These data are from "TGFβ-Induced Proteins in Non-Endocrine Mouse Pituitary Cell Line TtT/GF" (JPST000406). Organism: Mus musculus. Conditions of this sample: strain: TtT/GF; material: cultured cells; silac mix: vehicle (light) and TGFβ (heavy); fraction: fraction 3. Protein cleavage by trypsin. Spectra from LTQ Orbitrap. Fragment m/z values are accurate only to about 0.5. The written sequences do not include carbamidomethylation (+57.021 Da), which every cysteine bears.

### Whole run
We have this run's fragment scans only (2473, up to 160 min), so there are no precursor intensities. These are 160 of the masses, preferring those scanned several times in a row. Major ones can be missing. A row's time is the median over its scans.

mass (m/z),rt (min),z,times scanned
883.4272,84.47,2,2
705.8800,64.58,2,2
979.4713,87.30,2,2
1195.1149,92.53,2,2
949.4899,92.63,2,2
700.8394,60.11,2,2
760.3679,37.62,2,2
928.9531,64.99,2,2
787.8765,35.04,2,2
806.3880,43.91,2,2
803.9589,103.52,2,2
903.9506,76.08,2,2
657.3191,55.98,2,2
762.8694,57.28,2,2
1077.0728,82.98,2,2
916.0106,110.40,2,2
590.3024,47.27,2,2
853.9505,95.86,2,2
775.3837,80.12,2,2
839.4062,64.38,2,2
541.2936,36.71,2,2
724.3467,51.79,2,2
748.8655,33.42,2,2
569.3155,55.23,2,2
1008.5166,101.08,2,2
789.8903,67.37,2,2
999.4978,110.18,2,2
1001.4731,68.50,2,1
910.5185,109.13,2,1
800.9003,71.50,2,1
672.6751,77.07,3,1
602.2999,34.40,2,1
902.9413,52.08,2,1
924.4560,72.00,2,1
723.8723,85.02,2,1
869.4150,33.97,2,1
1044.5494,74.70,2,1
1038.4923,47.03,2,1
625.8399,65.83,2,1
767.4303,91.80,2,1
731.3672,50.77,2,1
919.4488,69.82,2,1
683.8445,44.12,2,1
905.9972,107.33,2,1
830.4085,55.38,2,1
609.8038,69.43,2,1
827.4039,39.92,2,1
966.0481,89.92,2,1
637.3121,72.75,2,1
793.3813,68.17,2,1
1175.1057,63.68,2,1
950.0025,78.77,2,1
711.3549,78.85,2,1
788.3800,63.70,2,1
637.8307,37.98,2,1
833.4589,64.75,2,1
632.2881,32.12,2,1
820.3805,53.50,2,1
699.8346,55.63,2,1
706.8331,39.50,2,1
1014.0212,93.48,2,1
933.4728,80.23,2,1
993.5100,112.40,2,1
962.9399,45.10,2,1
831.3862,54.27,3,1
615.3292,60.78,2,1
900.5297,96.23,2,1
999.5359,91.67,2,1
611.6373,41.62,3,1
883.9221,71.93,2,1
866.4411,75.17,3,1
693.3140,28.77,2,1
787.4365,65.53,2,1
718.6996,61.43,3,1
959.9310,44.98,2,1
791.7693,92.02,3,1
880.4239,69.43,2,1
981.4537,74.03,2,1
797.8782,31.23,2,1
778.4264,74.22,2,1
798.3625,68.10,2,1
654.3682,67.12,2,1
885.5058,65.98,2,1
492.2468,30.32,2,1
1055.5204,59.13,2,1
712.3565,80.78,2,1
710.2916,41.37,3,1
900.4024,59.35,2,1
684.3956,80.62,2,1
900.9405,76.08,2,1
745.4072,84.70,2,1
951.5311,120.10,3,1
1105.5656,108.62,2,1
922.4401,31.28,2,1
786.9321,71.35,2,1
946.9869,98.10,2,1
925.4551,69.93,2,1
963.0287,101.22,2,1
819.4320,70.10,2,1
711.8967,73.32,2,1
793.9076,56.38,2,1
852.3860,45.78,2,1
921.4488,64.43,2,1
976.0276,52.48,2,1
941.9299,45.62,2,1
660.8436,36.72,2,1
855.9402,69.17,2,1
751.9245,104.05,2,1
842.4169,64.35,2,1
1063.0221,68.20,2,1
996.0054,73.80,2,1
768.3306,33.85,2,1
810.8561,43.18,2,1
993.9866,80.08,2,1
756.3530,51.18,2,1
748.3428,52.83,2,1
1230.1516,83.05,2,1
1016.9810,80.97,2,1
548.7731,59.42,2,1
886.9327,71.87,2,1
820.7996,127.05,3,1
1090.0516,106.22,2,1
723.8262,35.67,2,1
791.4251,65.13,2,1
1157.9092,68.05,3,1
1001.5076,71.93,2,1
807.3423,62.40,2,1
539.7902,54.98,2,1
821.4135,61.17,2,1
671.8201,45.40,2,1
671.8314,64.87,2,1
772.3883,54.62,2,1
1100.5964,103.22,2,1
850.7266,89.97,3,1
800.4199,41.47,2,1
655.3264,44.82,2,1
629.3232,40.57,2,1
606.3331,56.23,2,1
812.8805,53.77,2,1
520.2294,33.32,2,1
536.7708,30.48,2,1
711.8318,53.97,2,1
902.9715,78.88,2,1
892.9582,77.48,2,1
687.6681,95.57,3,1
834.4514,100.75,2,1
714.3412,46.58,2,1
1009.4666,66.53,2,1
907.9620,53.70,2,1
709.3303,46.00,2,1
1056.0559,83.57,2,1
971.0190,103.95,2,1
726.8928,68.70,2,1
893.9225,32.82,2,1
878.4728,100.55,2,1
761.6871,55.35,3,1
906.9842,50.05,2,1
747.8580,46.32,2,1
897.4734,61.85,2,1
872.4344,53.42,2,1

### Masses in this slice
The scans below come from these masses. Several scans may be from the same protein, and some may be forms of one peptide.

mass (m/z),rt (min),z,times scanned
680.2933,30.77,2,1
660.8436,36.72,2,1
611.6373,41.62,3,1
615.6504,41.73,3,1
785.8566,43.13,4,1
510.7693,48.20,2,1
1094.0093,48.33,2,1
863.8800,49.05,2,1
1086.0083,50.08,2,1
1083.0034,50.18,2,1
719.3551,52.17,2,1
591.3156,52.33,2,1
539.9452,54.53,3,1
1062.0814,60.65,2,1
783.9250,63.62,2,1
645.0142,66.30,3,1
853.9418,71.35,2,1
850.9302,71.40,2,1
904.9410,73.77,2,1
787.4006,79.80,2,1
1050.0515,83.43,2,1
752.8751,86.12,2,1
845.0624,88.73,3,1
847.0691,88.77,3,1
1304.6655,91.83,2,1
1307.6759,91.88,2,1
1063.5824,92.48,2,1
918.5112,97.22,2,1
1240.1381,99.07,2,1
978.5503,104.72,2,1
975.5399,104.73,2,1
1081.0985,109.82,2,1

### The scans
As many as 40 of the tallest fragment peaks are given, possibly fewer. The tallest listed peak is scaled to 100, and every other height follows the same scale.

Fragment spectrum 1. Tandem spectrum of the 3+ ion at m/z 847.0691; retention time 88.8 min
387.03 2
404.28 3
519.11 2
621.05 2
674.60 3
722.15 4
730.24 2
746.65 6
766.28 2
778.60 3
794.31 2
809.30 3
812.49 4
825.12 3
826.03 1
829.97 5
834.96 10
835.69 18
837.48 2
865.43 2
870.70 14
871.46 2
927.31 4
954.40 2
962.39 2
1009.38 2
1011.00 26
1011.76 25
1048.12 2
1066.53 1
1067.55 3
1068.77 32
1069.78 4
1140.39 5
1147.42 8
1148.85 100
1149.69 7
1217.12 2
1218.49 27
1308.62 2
Top hit: NECDPALALLSDYVLHNSNTMR[Label:13C(6)]
P(correct): 0.99
Protein: 26S proteasome non-ATPase regulatory subunit 2 (Psmd2, Q8VDM4)
Peak labels: 865.43 = y7; 621.05 = y10(2+); 722.15 = y12(2+); 778.60 = y13(2+); 834.96 = y14(2+); 870.70 = y15(2+); 927.31 = y16(2+); 1011.00 = y18(2+); 674.60 = y18(3+); 1068.77 = y19(2+); 1148.85 = y20(2+); 766.28 = y20(3+); 809.30 = y21(3+); 404.28 = b3; 519.11 = b4

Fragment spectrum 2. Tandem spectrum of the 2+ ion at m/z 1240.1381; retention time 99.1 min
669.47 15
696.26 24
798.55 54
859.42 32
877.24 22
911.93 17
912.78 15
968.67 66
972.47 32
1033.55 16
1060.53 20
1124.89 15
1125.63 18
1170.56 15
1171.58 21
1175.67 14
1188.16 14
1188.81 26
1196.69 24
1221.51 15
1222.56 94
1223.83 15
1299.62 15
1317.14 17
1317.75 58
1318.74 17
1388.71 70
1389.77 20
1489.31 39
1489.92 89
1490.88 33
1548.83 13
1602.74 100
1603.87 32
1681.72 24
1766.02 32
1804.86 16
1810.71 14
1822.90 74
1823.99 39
Top hit: ETAIELGYLTAEQFDEWVK[Label:13C(6)]PK[Label:13C(6)]
P(correct): 0.99
Protein: Fumarate hydratase, mitochondrial (Fh, P97807)
Peak labels: 669.47 = y5; 798.55 = y6; 1060.53 = y8; 1188.81 = y9; 1317.75 = y10; 1388.71 = y11; 1489.92 = y12; 1602.74 = y13; 1766.02 = y14; 1822.90 = y15; 911.93 = y15(2+); 968.67 = y16(2+); 1175.67 = y20(2+); 877.24 = b8; 1681.72 = b15; 1810.71 = b16; 1170.56 = y9-18; 1171.58 = y9-17; 1299.62 = y10-18; 1804.86 = y15-18; 696.26 = b7-18; 859.42 = b8-18; 972.47 = b9-18; 1548.83 = b14-18; 1318.74 = y10+i; 1389.77 = y11+i; 1490.88 = y12+i; 1603.87 = y13+i; 1823.99 = y15+i

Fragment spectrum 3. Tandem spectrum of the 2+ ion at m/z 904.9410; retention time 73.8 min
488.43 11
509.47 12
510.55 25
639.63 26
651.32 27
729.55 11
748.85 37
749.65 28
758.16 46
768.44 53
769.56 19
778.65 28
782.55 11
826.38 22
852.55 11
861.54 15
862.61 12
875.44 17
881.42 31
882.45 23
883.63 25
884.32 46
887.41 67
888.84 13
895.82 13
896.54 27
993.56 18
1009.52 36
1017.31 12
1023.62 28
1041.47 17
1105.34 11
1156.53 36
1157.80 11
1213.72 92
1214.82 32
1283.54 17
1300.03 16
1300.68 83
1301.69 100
Top hit: YMTISGFQIEETIDR[Label:13C(6)]
P(correct): 0.99
Protein: Annexin A5 (Anxa5, P48036)
Peak labels: 510.55 = y4; 768.44 = y6; 881.42 = y7; 1009.52 = y8; 1156.53 = y9; 1213.72 = y10; 1300.68 = y11; 758.16 = y13(2+); 509.47 = b4; 1041.47 = b9; 1023.62 = b9-18; 895.82 = parent-18(2+); 769.56 = y6+i; 1214.82 = y10+i

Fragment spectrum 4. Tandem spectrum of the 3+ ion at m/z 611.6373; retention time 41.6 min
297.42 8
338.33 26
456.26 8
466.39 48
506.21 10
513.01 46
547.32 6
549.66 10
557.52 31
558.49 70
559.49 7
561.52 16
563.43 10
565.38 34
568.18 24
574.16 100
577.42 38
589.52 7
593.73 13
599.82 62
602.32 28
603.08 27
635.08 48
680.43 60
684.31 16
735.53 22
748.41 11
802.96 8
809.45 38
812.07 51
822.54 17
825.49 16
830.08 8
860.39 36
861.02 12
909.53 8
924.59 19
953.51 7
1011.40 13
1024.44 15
Top hit: LPAKPEVSSDEDVQYR
P(correct): 0.99
Protein: Trifunctional enzyme subunit alpha, mitochondrial (Hadha, Q8BMS1)
Peak labels: 338.33 = y2; 466.39 = y3; 565.38 = y4; 680.43 = y5; 809.45 = y6; 924.59 = y7; 1011.40 = y8; 506.21 = y8(2+); 549.66 = y9(2+); 812.07 = y14(2+); 860.39 = y15(2+); 574.16 = y15(3+); 735.53 = b7; 822.54 = b8; 909.53 = b9; 513.01 = b10(2+); 577.42 = b11(2+); 635.08 = b12(2+); 684.31 = b13(2+); 748.41 = b14(2+); 830.08 = b15(2+); 547.32 = y4-18; 802.96 = y14-18(2+)

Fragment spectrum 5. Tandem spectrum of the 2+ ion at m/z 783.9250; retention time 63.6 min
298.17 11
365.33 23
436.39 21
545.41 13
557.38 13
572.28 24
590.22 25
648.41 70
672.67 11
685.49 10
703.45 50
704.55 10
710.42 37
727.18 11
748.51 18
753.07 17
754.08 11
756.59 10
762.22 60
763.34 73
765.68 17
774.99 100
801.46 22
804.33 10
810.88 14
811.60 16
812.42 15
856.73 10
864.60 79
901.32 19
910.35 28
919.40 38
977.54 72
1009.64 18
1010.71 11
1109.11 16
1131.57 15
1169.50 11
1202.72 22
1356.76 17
Top hit: LYTLVLTDPDAPSR[Label:13C(6)]
P(correct): 0.99
Protein: Phosphatidylethanolamine-binding protein 1 (Pebp1, P70296)
Peak labels: 365.33 = y3; 436.39 = y4; 648.41 = y6; 763.34 = y7; 864.60 = y8; 977.54 = y9; 590.22 = b5; 703.45 = b6; 804.33 = b7; 919.40 = b8; 1131.57 = b10; 1202.72 = b11; 572.28 = b5-18; 685.49 = b6-18; 774.99 = parent-18(2+); 704.55 = b6+i

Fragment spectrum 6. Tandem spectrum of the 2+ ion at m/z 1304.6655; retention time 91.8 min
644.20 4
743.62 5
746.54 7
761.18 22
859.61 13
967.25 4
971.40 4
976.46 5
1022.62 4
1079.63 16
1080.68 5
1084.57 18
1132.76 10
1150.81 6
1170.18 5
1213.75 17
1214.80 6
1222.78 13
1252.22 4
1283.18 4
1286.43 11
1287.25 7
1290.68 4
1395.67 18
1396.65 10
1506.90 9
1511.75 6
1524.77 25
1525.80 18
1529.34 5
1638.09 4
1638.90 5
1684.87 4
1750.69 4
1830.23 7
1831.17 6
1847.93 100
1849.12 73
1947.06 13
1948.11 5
Top hit: MCLAADVPLIESGTAGYLGQVTTIK
P(correct): 0.90
Protein: SUMO-activating enzyme subunit 2 (Uba2, Q9Z1F9)
Peak labels: 746.54 = y7; 859.61 = y8; 1022.62 = y9; 1079.63 = y10; 1150.81 = y11; 1395.67 = y14; 1524.77 = y15; 1638.09 = y16; 1847.93 = y18; 1947.06 = y19; 761.18 = b7; 971.40 = b9; 1084.57 = b10; 1213.75 = b11; 1132.76 = y11-18; 1290.68 = y13-18; 1506.90 = y15-18; 644.20 = b6-18; 1511.75 = b15-18; 1080.68 = y10+i; 1214.80 = b11+i; 1396.65 = y14+i; 1525.80 = y15+i; 1638.90 = y16+i; 1849.12 = y18+i; 1948.11 = y19+i

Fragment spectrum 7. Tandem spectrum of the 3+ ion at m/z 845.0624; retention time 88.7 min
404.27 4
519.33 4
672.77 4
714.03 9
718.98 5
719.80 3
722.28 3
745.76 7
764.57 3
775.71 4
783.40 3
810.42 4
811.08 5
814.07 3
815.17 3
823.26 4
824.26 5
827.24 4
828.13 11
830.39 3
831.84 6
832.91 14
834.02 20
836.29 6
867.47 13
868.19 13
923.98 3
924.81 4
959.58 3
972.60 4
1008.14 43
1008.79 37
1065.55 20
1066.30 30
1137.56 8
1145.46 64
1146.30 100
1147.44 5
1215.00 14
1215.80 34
Compared with scan 1, the neutral mass is about 6.02 Da lighter. The peaks in common include that scan's b3 and b4. Moved by the same mass, divided by the ion's charge: scan 1's y12(2+) to 718.98, y13(2+) to 775.71, y14(2+) to 831.84, y15(2+) to 867.47, y16(2+) to 923.98.
Top hit: NECDPALALLSDYVLHNSNTMR
P(correct): 0.99
Protein: 26S proteasome non-ATPase regulatory subunit 2 (Psmd2, Q8VDM4)
Peak labels: 722.28 = y6; 972.60 = y8; 718.98 = y12(2+); 775.71 = y13(2+); 831.84 = y14(2+); 867.47 = y15(2+); 923.98 = y16(2+); 959.58 = y17(2+); 1008.14 = y18(2+); 1065.55 = y19(2+); 1145.46 = y20(2+); 404.27 = b3; 519.33 = b4

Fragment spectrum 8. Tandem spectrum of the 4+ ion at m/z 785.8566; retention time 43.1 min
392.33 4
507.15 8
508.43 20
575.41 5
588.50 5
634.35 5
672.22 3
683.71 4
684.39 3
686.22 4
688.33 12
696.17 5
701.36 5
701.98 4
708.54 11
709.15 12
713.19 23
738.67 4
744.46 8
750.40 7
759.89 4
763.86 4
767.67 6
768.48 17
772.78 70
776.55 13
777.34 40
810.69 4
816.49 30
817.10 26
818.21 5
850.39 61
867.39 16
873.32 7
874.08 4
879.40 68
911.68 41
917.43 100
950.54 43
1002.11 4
Top hit: none found

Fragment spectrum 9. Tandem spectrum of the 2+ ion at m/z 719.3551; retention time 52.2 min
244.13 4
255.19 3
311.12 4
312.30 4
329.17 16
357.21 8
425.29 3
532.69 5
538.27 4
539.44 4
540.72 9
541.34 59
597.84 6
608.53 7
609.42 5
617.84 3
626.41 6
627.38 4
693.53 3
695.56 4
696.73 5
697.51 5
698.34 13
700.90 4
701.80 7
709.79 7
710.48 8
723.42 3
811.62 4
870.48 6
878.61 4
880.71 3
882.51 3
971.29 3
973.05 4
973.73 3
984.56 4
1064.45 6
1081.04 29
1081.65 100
Top hit: GEGLPNFDNNNIK[Label:13C(6)]
P(correct): 0.99
Protein: DnaJ homolog subfamily B member 11 (Dnajb11, Q99KV1)
Peak labels: 608.53 = y5; 723.42 = y6; 870.48 = y7; 984.56 = y8; 1081.65 = y9; 541.34 = y9(2+); 597.84 = y10(2+); 626.41 = y11(2+); 244.13 = b3; 357.21 = b4; 1064.45 = y9-17; 697.51 = b7-18; 698.34 = b7-17; 329.17 = a4; 710.48 = parent-18(2+)

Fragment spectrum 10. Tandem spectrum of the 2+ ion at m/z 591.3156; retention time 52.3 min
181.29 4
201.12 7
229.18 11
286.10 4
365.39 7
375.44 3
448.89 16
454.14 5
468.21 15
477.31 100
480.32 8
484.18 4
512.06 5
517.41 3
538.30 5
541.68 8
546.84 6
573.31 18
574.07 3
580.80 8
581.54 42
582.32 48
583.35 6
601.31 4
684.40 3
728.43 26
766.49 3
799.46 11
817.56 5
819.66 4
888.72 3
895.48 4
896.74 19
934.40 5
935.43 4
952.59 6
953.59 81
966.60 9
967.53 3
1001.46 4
Top hit: VEGPAFTDAIR[Label:13C(6)]
P(correct): 0.99
Protein: Protein Niban 2 (Niban2, Q8R1F1)
Peak labels: 181.29 = y1; 480.32 = y4; 581.54 = y5; 728.43 = y6; 799.46 = y7; 896.74 = y8; 448.89 = y8(2+); 953.59 = y9; 477.31 = y9(2+); 229.18 = b2; 286.10 = b3; 454.14 = b5; 601.31 = b6; 817.56 = b8; 1001.46 = b10; 468.21 = y9-18(2+); 684.40 = b7-18; 201.12 = a2; 573.31 = a6; 582.32 = parent-18(2+)

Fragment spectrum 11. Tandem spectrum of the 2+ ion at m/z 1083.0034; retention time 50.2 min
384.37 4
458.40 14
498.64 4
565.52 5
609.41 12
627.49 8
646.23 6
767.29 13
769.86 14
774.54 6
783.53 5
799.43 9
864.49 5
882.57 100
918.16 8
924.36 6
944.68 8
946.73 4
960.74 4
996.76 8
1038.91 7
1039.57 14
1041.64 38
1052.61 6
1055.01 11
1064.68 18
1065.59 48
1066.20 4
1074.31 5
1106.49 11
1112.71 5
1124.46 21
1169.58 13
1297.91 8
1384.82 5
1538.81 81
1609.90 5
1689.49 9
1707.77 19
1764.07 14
Top hit: GDTGAPGAPGSQGAPGLQGMPGER
P(correct): 0.99
Protein: Collagen alpha-1(I) chain (Col1a1, P11087)
Peak labels: 458.40 = y4; 646.23 = y6; 774.54 = y7; 944.68 = y9; 1041.64 = y10; 1112.71 = y11; 1169.58 = y12; 1297.91 = y13; 1384.82 = y14; 1538.81 = y16; 769.86 = y16(2+); 1609.90 = y17; 1764.07 = y19; 882.57 = y19(2+); 918.16 = y20(2+); 946.73 = y21(2+); 627.49 = b8; 996.76 = b12; 1124.46 = b14; 1707.77 = b20; 384.37 = b5-18; 609.41 = b8-18; 1106.49 = b14-18; 1074.31 = parent-18(2+)

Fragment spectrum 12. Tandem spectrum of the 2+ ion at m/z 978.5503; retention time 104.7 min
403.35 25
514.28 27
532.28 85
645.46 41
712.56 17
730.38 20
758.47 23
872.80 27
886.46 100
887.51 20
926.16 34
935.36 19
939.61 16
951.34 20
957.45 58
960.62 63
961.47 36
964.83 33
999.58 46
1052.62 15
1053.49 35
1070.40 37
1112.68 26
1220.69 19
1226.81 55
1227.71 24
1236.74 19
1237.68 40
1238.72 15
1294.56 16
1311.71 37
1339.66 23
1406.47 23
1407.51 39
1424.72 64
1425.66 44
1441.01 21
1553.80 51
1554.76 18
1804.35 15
Top hit: VITDSTLNLIQLLESYK[Label:13C(6)]
P(correct): 0.99
Protein: Tripartite motif-containing protein 16 (Trim16, Q99PP9)
Peak labels: 403.35 = y3; 532.28 = y4; 645.46 = y5; 758.47 = y6; 886.46 = y7; 999.58 = y8; 1112.68 = y9; 1226.81 = y10; 1339.66 = y11; 1441.01 = y12; 872.80 = y15(2+); 730.38 = b7; 957.45 = b9; 1070.40 = b10; 1311.71 = b12; 1424.72 = b13; 1553.80 = b14; 514.28 = y4-18; 939.61 = b9-18; 1052.62 = b10-18; 1294.56 = b12-17; 887.51 = y7+i; 1227.71 = y10+i; 1425.66 = b13+i; 1554.76 = b14+i

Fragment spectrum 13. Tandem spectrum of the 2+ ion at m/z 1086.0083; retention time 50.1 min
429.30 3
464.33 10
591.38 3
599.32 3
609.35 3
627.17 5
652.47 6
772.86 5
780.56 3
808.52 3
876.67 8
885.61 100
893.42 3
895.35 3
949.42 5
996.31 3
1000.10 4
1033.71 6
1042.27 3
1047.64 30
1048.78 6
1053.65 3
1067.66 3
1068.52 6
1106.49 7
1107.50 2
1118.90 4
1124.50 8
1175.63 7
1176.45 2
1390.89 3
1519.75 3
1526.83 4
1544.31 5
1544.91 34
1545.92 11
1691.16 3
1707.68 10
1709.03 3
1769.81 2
Against scan 11, this peptide measures about 6.01 Da heavier. Recurring here: scan 11's b8, b12, b14 and b20. Shifted by that mass: that scan's y4 to 464.33, y6 to 652.47, y7 to 780.56, y10 to 1047.64, y12 to 1175.63.
Top hit: GDTGAPGAPGSQGAPGLQGMPGER[Label:13C(6)]
P(correct): 0.99
Protein: Collagen alpha-1(I) chain (Col1a1, P11087)
Peak labels: 464.33 = y4; 652.47 = y6; 780.56 = y7; 893.42 = y8; 1047.64 = y10; 1175.63 = y12; 1390.89 = y14; 1544.91 = y16; 772.86 = y16(2+); 808.52 = y17(2+); 1769.81 = y19; 885.61 = y19(2+); 1000.10 = y22(2+); 627.17 = b8; 996.31 = b12; 1053.65 = b13; 1124.50 = b14; 1519.75 = b18; 1707.68 = b20; 1526.83 = y16-18; 609.35 = b8-18; 1106.49 = b14-18; 599.32 = a8; 876.67 = y19-18(2+) or y8-17; 1048.78 = y10+i; 1176.45 = y12+i; 1545.92 = y16+i

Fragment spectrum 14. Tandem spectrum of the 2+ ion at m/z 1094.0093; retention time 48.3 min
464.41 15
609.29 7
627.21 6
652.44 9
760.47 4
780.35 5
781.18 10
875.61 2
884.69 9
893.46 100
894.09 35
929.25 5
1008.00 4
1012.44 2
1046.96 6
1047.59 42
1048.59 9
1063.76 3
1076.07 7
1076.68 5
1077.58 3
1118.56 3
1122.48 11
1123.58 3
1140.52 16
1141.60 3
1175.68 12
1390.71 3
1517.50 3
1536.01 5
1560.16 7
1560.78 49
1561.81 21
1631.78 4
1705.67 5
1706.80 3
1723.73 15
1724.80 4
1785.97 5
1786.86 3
Against scan 13, the neutral mass is about 16.00 Da heavier. The peaks in common include that scan's b8, y4, y6, y7, y8, y10 and y12. Shifted by that mass, divided by the ion's charge: scan 13's b12 to 1012.44, b14 to 1140.52, b20 to 1723.73, y16 to 1560.78, y16(2+) to 781.18.
Top hit: GDTGAPGAP[Oxidation]GSQGAPGLQGMPGER[Label:13C(6)]
P(correct): 0.95
Protein: Collagen alpha-1(I) chain (Col1a1, P11087)
Peak labels: 464.41 = y4; 652.44 = y6; 780.35 = y7; 893.46 = y8; 1047.59 = y10; 1118.56 = y11; 1175.68 = y12; 1560.78 = y16; 781.18 = y16(2+); 1631.78 = y17; 1785.97 = y19; 929.25 = y20(2+); 1008.00 = y22(2+); 627.21 = b8; 1012.44 = b12; 1140.52 = b14; 1723.73 = b20; 875.61 = y8-18; 609.29 = b8-18; 1122.48 = b14-18; 1705.67 = b20-18; 884.69 = y19-18(2+) or b11; 1048.59 = y10+i; 1141.60 = b14+i; 1561.81 = y16+i; 1724.80 = b20+i; 1786.86 = y19+i

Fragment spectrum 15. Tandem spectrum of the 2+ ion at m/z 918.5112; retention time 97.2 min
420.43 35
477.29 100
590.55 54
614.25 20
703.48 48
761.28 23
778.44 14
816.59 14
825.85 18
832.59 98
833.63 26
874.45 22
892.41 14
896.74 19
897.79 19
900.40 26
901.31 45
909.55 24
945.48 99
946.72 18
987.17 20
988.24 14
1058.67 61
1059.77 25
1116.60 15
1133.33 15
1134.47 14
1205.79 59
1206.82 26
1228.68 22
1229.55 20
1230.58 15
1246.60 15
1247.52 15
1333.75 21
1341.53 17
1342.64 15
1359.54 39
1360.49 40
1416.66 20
Top hit: VSSDNQFLLELIGGPLK[Label:13C(6)]
P(correct): 0.99
Protein: Thrombospondin-2 (Thbs2, Q03350)
Peak labels: 420.43 = y4; 477.29 = y5; 590.55 = y6; 703.48 = y7; 832.59 = y8; 945.48 = y9; 1058.67 = y10; 1205.79 = y11; 1333.75 = y12; 778.44 = b7; 1133.33 = b10; 1246.60 = b11; 1359.54 = b12; 1416.66 = b13; 816.59 = y15-18(2+); 614.25 = b6-17; 761.28 = b7-17; 874.45 = b8-17; 1116.60 = b10-17; 1228.68 = b11-18; 909.55 = parent-18(2+); 833.63 = y8+i; 1059.77 = y10+i; 1206.82 = y11+i; 1247.52 = b11+i; 1360.49 = b12+i

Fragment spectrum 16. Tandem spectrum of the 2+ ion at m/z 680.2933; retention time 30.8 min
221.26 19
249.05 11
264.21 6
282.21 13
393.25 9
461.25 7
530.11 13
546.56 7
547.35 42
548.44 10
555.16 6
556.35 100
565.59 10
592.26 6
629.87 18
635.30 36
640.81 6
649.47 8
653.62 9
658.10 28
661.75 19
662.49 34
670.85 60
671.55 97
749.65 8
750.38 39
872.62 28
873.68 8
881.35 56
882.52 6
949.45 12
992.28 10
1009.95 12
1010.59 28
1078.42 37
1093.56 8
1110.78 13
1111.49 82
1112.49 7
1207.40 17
Top hit: TFTEMDSHEEK[Label:13C(6)]
P(correct): 0.99
Protein: Coatomer subunit delta (Arcn1, Q5XJY5)
Peak labels: 282.21 = y2; 635.30 = y5; 750.38 = y6; 881.35 = y7; 1010.59 = y8; 1111.49 = y9; 556.35 = y9(2+); 629.87 = y10(2+); 249.05 = b2; 949.45 = b8; 1078.42 = b9; 1207.40 = b10; 264.21 = y2-18; 393.25 = y3-18; 547.35 = y9-18(2+); 461.25 = b4-18; 592.26 = b5-18; 221.26 = a2; 671.55 = parent-18(2+); 882.52 = y7+i; 1112.49 = y9+i

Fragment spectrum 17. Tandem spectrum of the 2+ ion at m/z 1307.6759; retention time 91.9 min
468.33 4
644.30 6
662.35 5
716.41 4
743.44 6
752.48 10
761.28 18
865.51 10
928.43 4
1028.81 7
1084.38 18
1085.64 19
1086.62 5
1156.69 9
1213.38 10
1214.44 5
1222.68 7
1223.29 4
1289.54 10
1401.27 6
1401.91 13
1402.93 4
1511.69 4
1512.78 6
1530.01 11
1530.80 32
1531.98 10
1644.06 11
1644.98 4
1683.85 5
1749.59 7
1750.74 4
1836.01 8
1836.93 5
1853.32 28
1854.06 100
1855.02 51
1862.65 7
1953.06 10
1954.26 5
Against scan 6, the neutral mass is about 6.02 Da heavier. The peaks in common include scan 6's b7, b10 and b11. Moved by the same mass: scan 6's y7 to 752.48, y8 to 865.51, y9 to 1028.81, y10 to 1085.64, y11 to 1156.69.
Top hit: MCLAADVPLIESGTAGYLGQVTTIK[Label:13C(6)]
P(correct): 0.90
Protein: SUMO-activating enzyme subunit 2 (Uba2, Q9Z1F9)
Peak labels: 468.33 = y4; 752.48 = y7; 865.51 = y8; 1028.81 = y9; 1085.64 = y10; 1156.69 = y11; 1401.91 = y14; 1530.80 = y15; 1644.06 = y16; 1854.06 = y18; 1953.06 = y19; 662.35 = b6; 761.28 = b7; 1084.38 = b10; 1213.38 = b11; 1530.01 = b15; 1749.59 = b17; 1512.78 = y15-18; 1836.01 = y18-18; 644.30 = b6-18; 743.44 = b7-18; 1511.69 = b15-18; 1086.62 = y10+i; 1214.44 = b11+i; 1402.93 = y14+i; 1531.98 = y15+i; 1644.98 = y16+i; 1750.74 = b17+i; 1855.02 = y18+i; 1954.26 = y19+i

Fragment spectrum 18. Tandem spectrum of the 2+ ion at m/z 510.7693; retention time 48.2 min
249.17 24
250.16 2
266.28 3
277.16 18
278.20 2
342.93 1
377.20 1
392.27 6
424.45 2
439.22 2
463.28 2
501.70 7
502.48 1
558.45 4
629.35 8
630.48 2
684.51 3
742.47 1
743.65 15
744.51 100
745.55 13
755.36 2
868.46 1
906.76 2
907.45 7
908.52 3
Top hit: LYDAYELK[Label:13C(6)]
P(correct): 0.99
Protein: Annexin A5 (Anxa5, P48036)
Peak labels: 266.28 = y2; 558.45 = y4; 629.35 = y5; 744.51 = y6; 907.45 = y7; 277.16 = b2; 392.27 = b3; 463.28 = b4; 755.36 = b6; 868.46 = b7; 249.17 = a2; 630.48 = y5+i; 745.55 = y6+i; 908.52 = y7+i

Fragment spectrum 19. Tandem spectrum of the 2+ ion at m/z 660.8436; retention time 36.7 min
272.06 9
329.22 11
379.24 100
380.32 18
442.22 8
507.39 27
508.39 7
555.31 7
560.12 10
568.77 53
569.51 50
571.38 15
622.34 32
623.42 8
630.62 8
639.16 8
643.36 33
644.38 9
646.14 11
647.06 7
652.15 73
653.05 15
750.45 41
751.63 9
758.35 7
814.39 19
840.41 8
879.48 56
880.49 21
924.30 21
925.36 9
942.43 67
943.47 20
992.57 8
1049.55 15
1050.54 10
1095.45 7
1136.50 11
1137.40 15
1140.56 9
Top hit: AISGLEQDQPTR[Label:13C(6)]
P(correct): 0.99
Protein: Zinc finger protein ZPR1 (Zpr1, Q62384)
Peak labels: 379.24 = y3; 507.39 = y4; 622.34 = y5; 750.45 = y6; 879.48 = y7; 992.57 = y8; 1049.55 = y9; 1136.50 = y10; 568.77 = y10(2+); 272.06 = b3; 329.22 = b4; 442.22 = b5; 571.38 = b6; 814.39 = b8; 942.43 = b9; 1140.56 = b11; 652.15 = parent-18(2+); 380.32 = y3+i; 508.39 = y4+i; 623.42 = y5+i; 751.63 = y6+i; 880.49 = y7+i; 943.47 = b9+i; 1050.54 = y9+i

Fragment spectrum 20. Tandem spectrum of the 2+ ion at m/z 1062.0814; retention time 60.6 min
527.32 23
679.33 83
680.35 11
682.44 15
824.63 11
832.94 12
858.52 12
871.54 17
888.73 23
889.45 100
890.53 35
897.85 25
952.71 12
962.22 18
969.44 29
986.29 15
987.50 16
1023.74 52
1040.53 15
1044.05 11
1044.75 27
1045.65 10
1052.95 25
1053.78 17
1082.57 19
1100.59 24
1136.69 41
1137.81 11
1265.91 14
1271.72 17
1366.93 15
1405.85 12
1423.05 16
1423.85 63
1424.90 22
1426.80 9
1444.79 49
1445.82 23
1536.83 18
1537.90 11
Top hit: SIEEQLGTEIK[Label:13C(6)]PIPSNIDK[Label:13C(6)]
P(correct): 0.99
Protein: Probable ATP-dependent RNA helicase DDX6 (Ddx6, P54823)
Peak labels: 679.33 = y6; 889.45 = y8; 1023.74 = y9; 1136.69 = y10; 1366.93 = y12; 1423.85 = y13; 1536.83 = y14; 832.94 = y15(2+); 962.22 = y17(2+); 858.52 = b8; 987.50 = b9; 1100.59 = b10; 1444.79 = b13; 871.54 = y8-18; 1405.85 = y13-18; 682.44 = b6-18; 969.44 = b9-18; 1082.57 = b10-18; 1426.80 = b13-18; 1052.95 = parent-18(2+); 680.35 = y6+i; 890.53 = y8+i; 1137.81 = y10+i; 1424.90 = y13+i; 1445.82 = b13+i; 1537.90 = y14+i

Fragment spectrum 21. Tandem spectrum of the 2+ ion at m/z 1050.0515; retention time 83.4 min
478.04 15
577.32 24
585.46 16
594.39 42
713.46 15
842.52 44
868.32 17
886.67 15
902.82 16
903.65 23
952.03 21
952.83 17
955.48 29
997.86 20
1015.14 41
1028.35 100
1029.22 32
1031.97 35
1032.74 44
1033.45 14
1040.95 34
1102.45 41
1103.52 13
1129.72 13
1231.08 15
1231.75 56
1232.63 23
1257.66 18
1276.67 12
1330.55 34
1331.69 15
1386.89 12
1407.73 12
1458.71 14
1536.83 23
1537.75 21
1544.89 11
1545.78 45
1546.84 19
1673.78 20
Top hit: LQALQSQVEFLEQSMVDK[Label:13C(6)]
P(correct): 0.90
Protein: Unconventional myosin-XVIIIa (Myo18a, Q9JMH9)
Peak labels: 585.46 = y5; 713.46 = y6; 842.52 = y7; 955.48 = y8; 1102.45 = y9; 1231.75 = y10; 1330.55 = y11; 1458.71 = y12; 1545.78 = y13; 1673.78 = y14; 868.32 = b8; 1257.66 = b11; 1386.89 = b12; 1040.95 = parent-18(2+); 1103.52 = y9+i; 1232.63 = y10+i; 1331.69 = y11+i; 1546.84 = y13+i

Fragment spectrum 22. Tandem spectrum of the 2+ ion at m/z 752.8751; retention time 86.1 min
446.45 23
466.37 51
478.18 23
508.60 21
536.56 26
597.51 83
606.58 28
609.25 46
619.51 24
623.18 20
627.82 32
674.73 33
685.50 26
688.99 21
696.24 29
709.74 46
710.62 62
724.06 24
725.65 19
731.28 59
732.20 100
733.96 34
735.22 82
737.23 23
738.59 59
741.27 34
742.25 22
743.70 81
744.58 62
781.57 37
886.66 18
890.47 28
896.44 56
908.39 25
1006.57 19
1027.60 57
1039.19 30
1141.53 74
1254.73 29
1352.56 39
Top hit: SYLNMDAIMEAIK[Label:13C(6)]
P(correct): 0.99
Protein: Propionyl-CoA carboxylase alpha chain, mitochondrial (Pcca, Q91ZA3)
Peak labels: 466.37 = y4; 597.51 = y5; 710.62 = y6; 781.57 = y7; 896.44 = y8; 1027.60 = y9; 1141.53 = y10; 1254.73 = y11; 627.82 = y11(2+); 709.74 = y12(2+); 478.18 = b4; 609.25 = b5; 908.39 = b8; 1352.56 = b12; 890.47 = b8-18; 743.70 = parent-18(2+)

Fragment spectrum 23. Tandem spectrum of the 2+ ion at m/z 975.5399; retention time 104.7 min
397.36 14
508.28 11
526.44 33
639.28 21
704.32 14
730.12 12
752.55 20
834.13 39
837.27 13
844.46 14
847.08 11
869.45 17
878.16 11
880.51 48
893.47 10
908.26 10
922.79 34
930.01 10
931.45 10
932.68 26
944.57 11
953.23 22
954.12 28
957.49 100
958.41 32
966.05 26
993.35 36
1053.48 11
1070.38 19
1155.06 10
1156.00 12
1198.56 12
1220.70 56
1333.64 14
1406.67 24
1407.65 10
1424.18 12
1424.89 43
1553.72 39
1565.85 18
Relative to scan 12, the neutral mass is about 6.02 Da lighter. Recurring here: scan 12's b9, b10, b13 and b14. Shifted by that mass: scan 12's y3 to 397.36, y4 to 526.44, y5 to 639.28, y6 to 752.55, y7 to 880.51.
Top hit: VITDSTLNLIQLLESYK
P(correct): 0.99
Protein: Tripartite motif-containing protein 16 (Trim16, Q99PP9)
Peak labels: 397.36 = y3; 526.44 = y4; 639.28 = y5; 752.55 = y6; 880.51 = y7; 993.35 = y8; 1220.70 = y10; 1333.64 = y11; 869.45 = y15(2+); 844.46 = b8; 957.49 = b9; 1070.38 = b10; 1198.56 = b11; 1424.89 = b13; 1553.72 = b14; 508.28 = y4-18; 1053.48 = b10-17; 958.41 = b9+i

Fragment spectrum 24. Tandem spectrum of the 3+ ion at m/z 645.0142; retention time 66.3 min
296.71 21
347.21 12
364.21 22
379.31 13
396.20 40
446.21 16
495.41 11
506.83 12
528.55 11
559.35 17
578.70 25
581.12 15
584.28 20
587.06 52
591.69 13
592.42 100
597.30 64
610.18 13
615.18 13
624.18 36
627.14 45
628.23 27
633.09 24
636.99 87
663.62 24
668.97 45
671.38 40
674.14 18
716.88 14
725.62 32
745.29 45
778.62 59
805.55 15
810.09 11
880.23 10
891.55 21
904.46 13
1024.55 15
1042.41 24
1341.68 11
Top hit: SSPVIIDASTAIDAPSNLR[Label:13C(6)]
P(correct): 0.90
Protein: Fibronectin (Fn1, P11276)
Peak labels: 495.41 = y4; 592.42 = y5; 296.71 = y5(2+); 663.62 = y6; 778.62 = y7; 891.55 = y8; 446.21 = y8(2+); 668.97 = y13(2+); 725.62 = y14(2+); 880.23 = y17(2+); 597.30 = b6; 1042.41 = b11; 578.70 = b12(2+); 1341.68 = b14; 671.38 = b14(2+); 1024.55 = b11-18; 627.14 = b13-18(2+)

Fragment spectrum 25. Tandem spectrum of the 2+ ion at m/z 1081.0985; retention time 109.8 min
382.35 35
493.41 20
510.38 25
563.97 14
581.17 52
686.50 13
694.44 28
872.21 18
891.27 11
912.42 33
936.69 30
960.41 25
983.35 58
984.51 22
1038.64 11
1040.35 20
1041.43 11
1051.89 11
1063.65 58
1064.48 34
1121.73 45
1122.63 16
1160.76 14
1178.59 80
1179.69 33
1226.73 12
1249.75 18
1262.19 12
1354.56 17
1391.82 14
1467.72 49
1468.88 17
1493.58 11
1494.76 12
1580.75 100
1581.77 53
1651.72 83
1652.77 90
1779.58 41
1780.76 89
Top hit: [Acetyl]-ALPSAVGVLDSAPEKLAQGPAK
P(correct): 0.45
Protein: Zinc finger protein 536 (Znf536, Q8K083), if the peptide is right
Peak labels: 1038.64 = y10; 1580.75 = y16; 581.17 = b6; 1581.77 = y16+i

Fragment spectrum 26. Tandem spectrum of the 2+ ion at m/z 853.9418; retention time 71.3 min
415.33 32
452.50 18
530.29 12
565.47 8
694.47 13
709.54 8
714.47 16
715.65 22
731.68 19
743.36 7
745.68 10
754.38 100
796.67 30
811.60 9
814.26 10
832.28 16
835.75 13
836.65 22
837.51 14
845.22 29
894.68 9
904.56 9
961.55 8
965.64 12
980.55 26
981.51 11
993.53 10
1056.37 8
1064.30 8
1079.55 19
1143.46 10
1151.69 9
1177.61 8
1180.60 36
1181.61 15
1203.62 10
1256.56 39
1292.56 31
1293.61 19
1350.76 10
Top hit: DLQGLTVEHAIDSFR[Label:13C(6)]
P(correct): 0.99
Protein: U4/U6.U5 tri-snRNP-associated protein 1 (Sart1, Q9Z315)
Peak labels: 415.33 = y3; 530.29 = y4; 714.47 = y6; 980.55 = y8; 1079.55 = y9; 1180.60 = y10; 1350.76 = y12; 796.67 = y14(2+); 993.53 = b9; 1064.30 = b10; 1177.61 = b11; 1292.56 = b12; 709.54 = b7-18; 845.22 = parent-18(2+); 981.51 = y8+i; 1181.61 = y10+i

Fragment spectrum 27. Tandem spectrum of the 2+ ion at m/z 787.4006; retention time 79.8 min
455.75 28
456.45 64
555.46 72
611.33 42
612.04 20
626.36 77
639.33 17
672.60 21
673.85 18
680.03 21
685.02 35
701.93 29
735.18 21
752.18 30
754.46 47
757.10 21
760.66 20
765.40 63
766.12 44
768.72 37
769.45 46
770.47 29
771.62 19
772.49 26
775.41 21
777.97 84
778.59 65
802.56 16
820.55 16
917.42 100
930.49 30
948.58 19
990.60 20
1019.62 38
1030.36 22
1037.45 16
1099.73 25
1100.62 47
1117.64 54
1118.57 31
Top hit: LTLESLYQAVCDR[Label:13C(6)]
P(correct): 0.99
Protein: Ubiquitin carboxyl-terminal hydrolase 4 (Usp4, P35123)
Peak labels: 456.45 = y3; 555.46 = y4; 626.36 = y5; 754.46 = y6; 917.42 = y7; 1030.36 = y8; 1117.64 = y9; 820.55 = b7; 948.58 = b8; 1019.62 = b9; 639.33 = b6-18; 802.56 = b7-18; 930.49 = b8-18; 1100.62 = b10-18 or y9-17; 778.59 = parent-18(2+)

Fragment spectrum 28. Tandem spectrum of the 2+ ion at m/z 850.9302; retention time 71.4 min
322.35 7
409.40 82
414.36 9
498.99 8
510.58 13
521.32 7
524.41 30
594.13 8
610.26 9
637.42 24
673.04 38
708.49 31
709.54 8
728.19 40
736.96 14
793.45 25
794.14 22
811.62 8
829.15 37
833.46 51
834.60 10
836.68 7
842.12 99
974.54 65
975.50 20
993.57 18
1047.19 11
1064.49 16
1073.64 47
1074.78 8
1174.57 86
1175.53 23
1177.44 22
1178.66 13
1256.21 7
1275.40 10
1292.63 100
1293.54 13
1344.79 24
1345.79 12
Relative to scan 26, this peptide measures about 6.02 Da lighter. The peaks in common include that scan's b9, b10 and b12. Shifted by that mass: that scan's y3 to 409.40, y4 to 524.41, y6 to 708.49, y8 to 974.54, y9 to 1073.64.
Top hit: DLQGLTVEHAIDSFR
P(correct): 0.99
Protein: U4/U6.U5 tri-snRNP-associated protein 1 (Sart1, Q9Z315)
Peak labels: 322.35 = y2; 409.40 = y3; 524.41 = y4; 637.42 = y5; 708.49 = y6; 974.54 = y8; 1073.64 = y9; 1174.57 = y10; 1344.79 = y12; 673.04 = y12(2+); 736.96 = y13(2+); 793.45 = y14(2+); 414.36 = b4; 993.57 = b9; 1064.49 = b10; 1292.63 = b12; 610.26 = b6-18; 842.12 = parent-18(2+); 1074.78 = y9+i; 1175.53 = y10+i; 1293.54 = b12+i; 1345.79 = y12+i

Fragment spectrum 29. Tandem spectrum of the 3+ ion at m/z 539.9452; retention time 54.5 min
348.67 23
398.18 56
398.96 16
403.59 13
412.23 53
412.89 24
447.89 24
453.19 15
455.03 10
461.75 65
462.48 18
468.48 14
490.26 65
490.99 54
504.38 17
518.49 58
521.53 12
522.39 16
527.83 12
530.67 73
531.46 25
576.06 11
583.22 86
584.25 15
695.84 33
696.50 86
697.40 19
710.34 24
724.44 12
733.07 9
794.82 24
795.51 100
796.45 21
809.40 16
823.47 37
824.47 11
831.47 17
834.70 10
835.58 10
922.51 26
Top hit: VDHVQMIVLDEADK[Label:13C(6)]
P(correct): 0.99
Protein: Probable ATP-dependent RNA helicase DDX6 (Ddx6, P54823)
Peak labels: 583.22 = y5; 696.50 = y6; 348.67 = y6(2+); 795.51 = y7; 398.18 = y7(2+); 455.03 = y8(2+); 710.34 = b6; 823.47 = b7; 412.23 = b7(2+); 922.51 = b8; 461.75 = b8(2+); 518.49 = b9(2+); 576.06 = b10(2+); 724.44 = b13-18(2+); 697.40 = y6+i; 796.45 = y7+i; 824.47 = b7+i

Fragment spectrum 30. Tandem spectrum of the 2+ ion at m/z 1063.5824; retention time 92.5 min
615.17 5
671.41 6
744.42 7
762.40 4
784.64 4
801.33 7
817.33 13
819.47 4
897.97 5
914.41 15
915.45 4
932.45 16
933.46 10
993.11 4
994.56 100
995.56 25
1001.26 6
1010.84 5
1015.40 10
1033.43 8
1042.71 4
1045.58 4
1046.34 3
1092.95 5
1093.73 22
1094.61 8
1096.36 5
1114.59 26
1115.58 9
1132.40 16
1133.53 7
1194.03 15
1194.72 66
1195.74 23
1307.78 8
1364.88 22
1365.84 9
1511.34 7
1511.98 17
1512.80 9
Top hit: LTGEDVFGITVPLITSTTGAK[Label:13C(6)]
P(correct): 0.90
Protein: Tyrosine--tRNA ligase, mitochondrial (Yars2, Q8BYL4)
Peak labels: 671.41 = y7; 784.64 = y8; 994.56 = y10; 1093.73 = y11; 1194.72 = y12; 1307.78 = y13; 1364.88 = y14; 1511.98 = y15; 615.17 = b6; 762.40 = b7; 819.47 = b8; 932.45 = b9; 1033.43 = b10; 1132.40 = b11; 744.42 = b7-18; 801.33 = b8-18; 914.41 = b9-18; 1015.40 = b10-18; 1114.59 = b11-18; 915.45 = b9-18+i; 933.46 = b9+i; 995.56 = y10+i; 1094.61 = y11+i; 1115.58 = b11-18+i; 1133.53 = b11+i; 1195.74 = y12+i; 1365.84 = y14+i; 1512.80 = y15+i

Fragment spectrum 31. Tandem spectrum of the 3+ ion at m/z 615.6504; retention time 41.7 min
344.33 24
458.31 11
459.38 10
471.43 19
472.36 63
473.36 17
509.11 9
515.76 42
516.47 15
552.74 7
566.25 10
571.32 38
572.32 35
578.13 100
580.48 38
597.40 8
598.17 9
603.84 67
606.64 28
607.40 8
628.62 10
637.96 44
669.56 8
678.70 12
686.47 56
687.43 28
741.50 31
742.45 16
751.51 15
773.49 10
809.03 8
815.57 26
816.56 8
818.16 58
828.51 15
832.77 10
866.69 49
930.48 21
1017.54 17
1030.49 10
Compared with scan 4, the neutral mass is about 12.04 Da heavier. Shifted by that mass, divided by the ion's charge: that scan's y14(2+) to 818.16, y15(2+) to 866.69, y15(3+) to 578.13.
Top hit: LPAK[Label:13C(6)]PEVSSDEDVQYR[Label:13C(6)]
P(correct): 0.99
Protein: Trifunctional enzyme subunit alpha, mitochondrial (Hadha, Q8BMS1)
Peak labels: 344.33 = y2; 472.36 = y3; 571.32 = y4; 686.47 = y5; 815.57 = y6; 930.48 = y7; 1017.54 = y8; 552.74 = y9(2+); 818.16 = y14(2+); 866.69 = y15(2+); 578.13 = y15(3+); 741.50 = b7; 828.51 = b8; 458.31 = b9(2+); 1030.49 = b10; 515.76 = b10(2+); 580.48 = b11(2+); 637.96 = b12(2+); 751.51 = b14(2+); 669.56 = y5-17; 773.49 = y13-18(2+); 809.03 = y14-18(2+); 473.36 = y3+i; 742.45 = b7+i; 816.56 = y6+i

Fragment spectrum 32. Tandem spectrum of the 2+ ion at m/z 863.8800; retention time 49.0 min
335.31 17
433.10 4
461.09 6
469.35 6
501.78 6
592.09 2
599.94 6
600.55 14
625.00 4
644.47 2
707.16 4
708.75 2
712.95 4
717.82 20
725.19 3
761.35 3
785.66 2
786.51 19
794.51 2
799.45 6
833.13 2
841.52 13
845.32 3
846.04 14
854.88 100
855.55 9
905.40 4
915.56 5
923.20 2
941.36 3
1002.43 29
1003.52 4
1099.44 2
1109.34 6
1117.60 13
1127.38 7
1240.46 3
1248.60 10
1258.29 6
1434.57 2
Top hit: EYWMDSEGEMK[Label:13C(6)]PGR[Label:13C(6)]
P(correct): 0.99
Protein: Activated RNA polymerase II transcriptional coactivator p15 (Sub1, P11031)
Peak labels: 335.31 = y3; 469.35 = y4; 600.55 = y5; 786.51 = y7; 915.56 = y8; 1002.43 = y9; 501.78 = y9(2+); 1117.60 = y10; 1248.60 = y11; 625.00 = y11(2+); 1434.57 = y12; 717.82 = y12(2+); 799.45 = y13(2+); 725.19 = b5; 941.36 = b7; 1127.38 = b9; 1258.29 = b10; 461.09 = b3-18; 592.09 = b4-18; 707.16 = b5-18; 794.51 = b6-18; 923.20 = b7-18; 1109.34 = b9-18; 1240.46 = b10-18; 854.88 = parent-18(2+); 1003.52 = y9+i

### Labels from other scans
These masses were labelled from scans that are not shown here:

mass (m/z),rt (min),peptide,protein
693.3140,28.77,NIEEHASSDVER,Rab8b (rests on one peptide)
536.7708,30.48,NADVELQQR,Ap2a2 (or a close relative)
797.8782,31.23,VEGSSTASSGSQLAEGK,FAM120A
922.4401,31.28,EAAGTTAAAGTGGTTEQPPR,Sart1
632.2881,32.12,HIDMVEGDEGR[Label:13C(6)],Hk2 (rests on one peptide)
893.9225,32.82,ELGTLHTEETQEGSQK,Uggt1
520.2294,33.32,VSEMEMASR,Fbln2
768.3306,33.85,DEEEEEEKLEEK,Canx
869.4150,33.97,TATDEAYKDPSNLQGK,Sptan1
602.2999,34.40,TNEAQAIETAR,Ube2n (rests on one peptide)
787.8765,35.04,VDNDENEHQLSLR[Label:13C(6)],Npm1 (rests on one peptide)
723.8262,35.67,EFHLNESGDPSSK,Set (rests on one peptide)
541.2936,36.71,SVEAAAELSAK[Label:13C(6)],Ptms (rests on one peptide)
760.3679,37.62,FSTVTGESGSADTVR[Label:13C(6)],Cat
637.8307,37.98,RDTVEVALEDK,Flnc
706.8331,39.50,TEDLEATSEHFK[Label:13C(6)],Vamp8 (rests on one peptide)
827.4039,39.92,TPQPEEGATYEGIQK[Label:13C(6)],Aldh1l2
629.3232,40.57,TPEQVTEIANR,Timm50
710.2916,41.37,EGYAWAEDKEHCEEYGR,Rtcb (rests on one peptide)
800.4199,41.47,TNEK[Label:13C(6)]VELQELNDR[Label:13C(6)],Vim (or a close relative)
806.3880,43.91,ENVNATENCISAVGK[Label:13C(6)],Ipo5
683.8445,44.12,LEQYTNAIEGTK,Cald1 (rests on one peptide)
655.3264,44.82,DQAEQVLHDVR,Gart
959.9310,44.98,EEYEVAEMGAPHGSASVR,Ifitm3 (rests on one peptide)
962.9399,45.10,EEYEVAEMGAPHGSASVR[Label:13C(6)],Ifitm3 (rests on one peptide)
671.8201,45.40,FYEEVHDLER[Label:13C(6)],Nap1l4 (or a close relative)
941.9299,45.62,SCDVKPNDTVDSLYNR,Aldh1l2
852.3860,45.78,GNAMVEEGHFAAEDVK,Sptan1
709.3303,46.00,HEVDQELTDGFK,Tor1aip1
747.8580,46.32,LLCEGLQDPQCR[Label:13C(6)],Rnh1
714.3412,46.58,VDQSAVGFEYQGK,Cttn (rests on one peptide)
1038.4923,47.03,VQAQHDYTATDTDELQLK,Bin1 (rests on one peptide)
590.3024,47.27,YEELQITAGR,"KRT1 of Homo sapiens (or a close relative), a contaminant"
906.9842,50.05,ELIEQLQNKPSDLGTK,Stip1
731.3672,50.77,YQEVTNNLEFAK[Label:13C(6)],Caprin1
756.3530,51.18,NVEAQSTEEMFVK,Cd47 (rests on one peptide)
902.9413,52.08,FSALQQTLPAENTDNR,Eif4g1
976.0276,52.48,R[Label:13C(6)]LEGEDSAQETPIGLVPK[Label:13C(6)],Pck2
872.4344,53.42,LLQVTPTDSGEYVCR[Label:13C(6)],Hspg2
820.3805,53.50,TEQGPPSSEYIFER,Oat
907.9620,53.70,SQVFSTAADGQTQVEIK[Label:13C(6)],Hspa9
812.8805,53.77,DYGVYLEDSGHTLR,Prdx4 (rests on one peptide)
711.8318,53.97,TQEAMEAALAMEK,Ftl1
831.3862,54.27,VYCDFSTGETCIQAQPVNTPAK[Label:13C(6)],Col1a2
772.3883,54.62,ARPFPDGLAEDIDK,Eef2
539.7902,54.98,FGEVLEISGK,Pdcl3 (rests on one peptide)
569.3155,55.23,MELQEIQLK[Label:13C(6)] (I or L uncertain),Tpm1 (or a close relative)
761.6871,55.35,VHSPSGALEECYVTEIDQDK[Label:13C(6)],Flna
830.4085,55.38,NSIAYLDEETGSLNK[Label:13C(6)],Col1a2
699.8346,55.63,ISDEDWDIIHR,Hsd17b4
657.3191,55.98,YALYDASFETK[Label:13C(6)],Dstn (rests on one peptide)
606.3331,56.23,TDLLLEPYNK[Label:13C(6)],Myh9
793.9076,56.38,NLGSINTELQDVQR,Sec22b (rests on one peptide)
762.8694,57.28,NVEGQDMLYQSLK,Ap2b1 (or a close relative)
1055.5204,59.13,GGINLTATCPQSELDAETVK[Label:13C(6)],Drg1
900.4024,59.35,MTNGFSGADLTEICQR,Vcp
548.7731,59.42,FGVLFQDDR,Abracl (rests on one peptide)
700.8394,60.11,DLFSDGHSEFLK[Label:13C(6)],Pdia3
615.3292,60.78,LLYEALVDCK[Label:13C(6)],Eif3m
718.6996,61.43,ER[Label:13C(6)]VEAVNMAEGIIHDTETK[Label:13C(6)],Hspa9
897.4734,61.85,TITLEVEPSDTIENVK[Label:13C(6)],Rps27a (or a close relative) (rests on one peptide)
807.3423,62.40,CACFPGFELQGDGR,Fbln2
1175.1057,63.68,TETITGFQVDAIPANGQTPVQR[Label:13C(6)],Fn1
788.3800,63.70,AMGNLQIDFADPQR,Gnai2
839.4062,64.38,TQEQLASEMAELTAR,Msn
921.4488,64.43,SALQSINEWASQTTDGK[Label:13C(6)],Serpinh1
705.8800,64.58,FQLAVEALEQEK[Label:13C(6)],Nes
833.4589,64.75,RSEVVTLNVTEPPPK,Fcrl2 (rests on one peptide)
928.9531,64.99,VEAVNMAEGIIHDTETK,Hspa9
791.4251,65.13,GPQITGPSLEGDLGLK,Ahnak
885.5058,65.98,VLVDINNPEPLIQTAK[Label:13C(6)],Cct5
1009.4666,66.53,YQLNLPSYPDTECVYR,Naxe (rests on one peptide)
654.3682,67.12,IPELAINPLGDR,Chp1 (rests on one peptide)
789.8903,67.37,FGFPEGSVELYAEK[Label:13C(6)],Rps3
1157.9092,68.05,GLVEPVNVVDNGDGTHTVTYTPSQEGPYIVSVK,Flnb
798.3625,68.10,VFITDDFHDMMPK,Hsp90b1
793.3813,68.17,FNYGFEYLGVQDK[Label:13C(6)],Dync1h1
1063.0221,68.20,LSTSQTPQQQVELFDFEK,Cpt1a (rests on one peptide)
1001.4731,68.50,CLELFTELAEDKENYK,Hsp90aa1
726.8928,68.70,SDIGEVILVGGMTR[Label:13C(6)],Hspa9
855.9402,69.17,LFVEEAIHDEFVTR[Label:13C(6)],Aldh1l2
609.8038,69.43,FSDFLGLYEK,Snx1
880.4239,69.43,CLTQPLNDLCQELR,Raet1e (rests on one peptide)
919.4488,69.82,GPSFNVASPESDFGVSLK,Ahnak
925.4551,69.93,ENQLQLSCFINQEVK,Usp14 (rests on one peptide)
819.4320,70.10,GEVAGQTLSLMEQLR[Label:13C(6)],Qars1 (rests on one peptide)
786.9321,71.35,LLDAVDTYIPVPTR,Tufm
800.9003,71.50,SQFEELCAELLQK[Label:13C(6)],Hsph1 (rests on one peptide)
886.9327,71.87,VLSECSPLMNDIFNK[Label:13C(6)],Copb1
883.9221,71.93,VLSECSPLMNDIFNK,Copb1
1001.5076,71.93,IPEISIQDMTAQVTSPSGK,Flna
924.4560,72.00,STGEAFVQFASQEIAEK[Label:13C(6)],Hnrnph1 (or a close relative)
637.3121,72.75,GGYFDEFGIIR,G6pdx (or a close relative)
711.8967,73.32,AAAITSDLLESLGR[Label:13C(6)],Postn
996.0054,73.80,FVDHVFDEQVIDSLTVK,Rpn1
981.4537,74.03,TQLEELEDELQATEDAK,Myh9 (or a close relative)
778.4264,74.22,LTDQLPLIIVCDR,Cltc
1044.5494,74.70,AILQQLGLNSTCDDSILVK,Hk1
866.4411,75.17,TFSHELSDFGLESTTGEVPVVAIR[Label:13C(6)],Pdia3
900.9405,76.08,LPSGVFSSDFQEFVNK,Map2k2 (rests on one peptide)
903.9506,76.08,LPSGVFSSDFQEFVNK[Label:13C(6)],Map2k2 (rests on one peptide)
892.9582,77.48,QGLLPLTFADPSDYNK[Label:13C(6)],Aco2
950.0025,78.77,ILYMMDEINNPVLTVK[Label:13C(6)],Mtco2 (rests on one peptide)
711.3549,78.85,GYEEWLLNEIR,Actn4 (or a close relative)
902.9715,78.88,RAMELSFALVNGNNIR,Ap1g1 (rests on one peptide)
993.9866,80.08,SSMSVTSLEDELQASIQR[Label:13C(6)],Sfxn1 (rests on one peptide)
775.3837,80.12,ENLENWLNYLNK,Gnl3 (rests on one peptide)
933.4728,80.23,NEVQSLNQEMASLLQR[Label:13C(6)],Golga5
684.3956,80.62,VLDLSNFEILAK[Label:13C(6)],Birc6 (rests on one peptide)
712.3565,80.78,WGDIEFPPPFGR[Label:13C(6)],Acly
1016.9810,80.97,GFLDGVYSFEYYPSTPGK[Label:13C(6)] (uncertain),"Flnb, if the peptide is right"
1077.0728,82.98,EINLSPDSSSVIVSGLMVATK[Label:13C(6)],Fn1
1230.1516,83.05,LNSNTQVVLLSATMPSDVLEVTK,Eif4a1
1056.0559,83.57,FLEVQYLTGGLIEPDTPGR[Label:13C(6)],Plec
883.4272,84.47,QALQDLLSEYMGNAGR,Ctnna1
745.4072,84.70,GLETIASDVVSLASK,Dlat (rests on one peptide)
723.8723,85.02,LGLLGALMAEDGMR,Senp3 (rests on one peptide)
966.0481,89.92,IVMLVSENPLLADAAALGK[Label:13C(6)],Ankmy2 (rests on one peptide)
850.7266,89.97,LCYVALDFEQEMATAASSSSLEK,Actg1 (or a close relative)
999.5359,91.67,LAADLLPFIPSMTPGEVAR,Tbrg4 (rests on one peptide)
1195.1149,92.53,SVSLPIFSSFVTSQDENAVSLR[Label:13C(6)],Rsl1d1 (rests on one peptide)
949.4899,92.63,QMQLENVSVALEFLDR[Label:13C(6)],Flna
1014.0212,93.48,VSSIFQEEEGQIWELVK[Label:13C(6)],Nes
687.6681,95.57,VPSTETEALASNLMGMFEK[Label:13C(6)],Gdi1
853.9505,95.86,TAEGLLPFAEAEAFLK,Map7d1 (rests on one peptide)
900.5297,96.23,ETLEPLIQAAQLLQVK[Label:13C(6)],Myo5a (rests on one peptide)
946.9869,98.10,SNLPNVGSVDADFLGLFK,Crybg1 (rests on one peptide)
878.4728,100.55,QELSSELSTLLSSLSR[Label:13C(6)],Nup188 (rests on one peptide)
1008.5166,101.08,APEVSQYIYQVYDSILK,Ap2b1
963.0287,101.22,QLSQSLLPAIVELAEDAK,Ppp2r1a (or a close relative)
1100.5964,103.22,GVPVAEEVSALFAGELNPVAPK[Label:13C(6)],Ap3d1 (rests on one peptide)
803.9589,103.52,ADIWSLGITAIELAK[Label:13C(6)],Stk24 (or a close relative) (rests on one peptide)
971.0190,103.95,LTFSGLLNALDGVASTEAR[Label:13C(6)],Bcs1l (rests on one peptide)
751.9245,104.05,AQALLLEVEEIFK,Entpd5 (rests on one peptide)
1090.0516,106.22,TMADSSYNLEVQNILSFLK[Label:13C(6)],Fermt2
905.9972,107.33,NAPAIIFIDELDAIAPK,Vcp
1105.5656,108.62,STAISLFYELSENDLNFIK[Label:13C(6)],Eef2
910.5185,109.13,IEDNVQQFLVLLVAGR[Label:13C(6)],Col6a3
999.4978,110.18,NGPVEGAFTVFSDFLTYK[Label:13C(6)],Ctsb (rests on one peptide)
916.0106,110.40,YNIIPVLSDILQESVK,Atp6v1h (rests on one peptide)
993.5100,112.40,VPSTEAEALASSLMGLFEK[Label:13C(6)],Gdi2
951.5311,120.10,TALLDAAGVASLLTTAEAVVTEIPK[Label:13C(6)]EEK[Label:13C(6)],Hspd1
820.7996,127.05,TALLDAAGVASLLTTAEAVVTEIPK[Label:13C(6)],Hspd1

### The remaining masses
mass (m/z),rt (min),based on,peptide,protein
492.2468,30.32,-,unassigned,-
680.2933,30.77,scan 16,TFTEMDSHEEK[Label:13C(6)],Arcn1
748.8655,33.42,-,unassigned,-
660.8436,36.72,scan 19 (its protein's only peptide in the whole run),AISGLEQDQPTR[Label:13C(6)],Zpr1 (rests on one peptide)
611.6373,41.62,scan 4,LPAKPEVSSDEDVQYR,Hadha
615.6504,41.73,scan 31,LPAK[Label:13C(6)]PEVSSDEDVQYR[Label:13C(6)],Hadha
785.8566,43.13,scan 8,unassigned,-
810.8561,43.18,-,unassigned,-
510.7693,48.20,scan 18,LYDAYELK[Label:13C(6)],Anxa5
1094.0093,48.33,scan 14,GDTGAPGAP[Oxidation]GSQGAPGLQGMPGER[Label:13C(6)],Col1a1
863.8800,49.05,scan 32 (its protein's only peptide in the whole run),EYWMDSEGEMK[Label:13C(6)]PGR[Label:13C(6)],Sub1 (rests on one peptide)
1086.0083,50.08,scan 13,GDTGAPGAPGSQGAPGLQGMPGER[Label:13C(6)],Col1a1
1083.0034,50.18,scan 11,GDTGAPGAPGSQGAPGLQGMPGER,Col1a1
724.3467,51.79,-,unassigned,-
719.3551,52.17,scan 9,GEGLPNFDNNNIK[Label:13C(6)],Dnajb11
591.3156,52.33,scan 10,VEGPAFTDAIR[Label:13C(6)],Niban2
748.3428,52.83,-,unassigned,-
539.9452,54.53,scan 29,VDHVQMIVLDEADK[Label:13C(6)],Ddx6
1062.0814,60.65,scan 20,SIEEQLGTEIK[Label:13C(6)]PIPSNIDK[Label:13C(6)],Ddx6
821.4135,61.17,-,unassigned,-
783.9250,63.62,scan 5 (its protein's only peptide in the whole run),LYTLVLTDPDAPSR[Label:13C(6)],Pebp1 (rests on one peptide)
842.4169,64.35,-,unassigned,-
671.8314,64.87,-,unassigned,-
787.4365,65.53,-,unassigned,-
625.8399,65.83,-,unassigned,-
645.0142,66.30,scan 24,SSPVIIDASTAIDAPSNLR[Label:13C(6)],Fn1
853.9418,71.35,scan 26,DLQGLTVEHAIDSFR[Label:13C(6)],Sart1
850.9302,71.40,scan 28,DLQGLTVEHAIDSFR,Sart1
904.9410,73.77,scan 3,YMTISGFQIEETIDR[Label:13C(6)],Anxa5
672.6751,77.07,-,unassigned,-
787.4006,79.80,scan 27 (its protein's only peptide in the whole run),LTLESLYQAVCDR[Label:13C(6)],Usp4 (rests on one peptide)
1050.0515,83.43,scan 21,LQALQSQVEFLEQSMVDK[Label:13C(6)],Myo18a
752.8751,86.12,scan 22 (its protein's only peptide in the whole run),SYLNMDAIMEAIK[Label:13C(6)],Pcca (rests on one peptide)
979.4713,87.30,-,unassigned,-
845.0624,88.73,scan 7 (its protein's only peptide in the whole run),NECDPALALLSDYVLHNSNTMR,Psmd2 (rests on one peptide)
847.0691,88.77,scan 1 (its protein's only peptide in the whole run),NECDPALALLSDYVLHNSNTMR[Label:13C(6)],Psmd2 (rests on one peptide)
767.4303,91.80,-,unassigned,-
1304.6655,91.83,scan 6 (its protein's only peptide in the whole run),MCLAADVPLIESGTAGYLGQVTTIK,Uba2 (rests on one peptide)
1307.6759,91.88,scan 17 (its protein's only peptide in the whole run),MCLAADVPLIESGTAGYLGQVTTIK[Label:13C(6)],Uba2 (rests on one peptide)
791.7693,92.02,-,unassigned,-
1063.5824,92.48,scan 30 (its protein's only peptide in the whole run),LTGEDVFGITVPLITSTTGAK[Label:13C(6)],Yars2 (rests on one peptide)
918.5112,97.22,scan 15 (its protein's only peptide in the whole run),VSSDNQFLLELIGGPLK[Label:13C(6)],Thbs2 (rests on one peptide)
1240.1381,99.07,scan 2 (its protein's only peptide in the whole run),ETAIELGYLTAEQFDEWVK[Label:13C(6)]PK[Label:13C(6)],Fh (rests on one peptide)
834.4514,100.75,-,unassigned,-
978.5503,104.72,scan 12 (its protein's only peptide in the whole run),VITDSTLNLIQLLESYK[Label:13C(6)],Trim16 (rests on one peptide)
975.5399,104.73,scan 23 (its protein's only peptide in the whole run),VITDSTLNLIQLLESYK,Trim16 (rests on one peptide)
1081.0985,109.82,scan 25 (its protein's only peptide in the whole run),[Acetyl]-ALPSAVGVLDSAPEKLAQGPAK (only a guess),"Znf536, if the peptide is right (rests on one peptide)"

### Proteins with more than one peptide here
- Scans 3 and 18: 2 peptides of Annexin A5 (Anxa5, P48036). These scans cover residues 88-95 and 211-225 of its 319 residues.
- Scans 20 and 29: 2 peptides of Probable ATP-dependent RNA helicase DDX6 (Ddx6, P54823). These scans cover residues 237-250 and 448-466 of its 483 residues.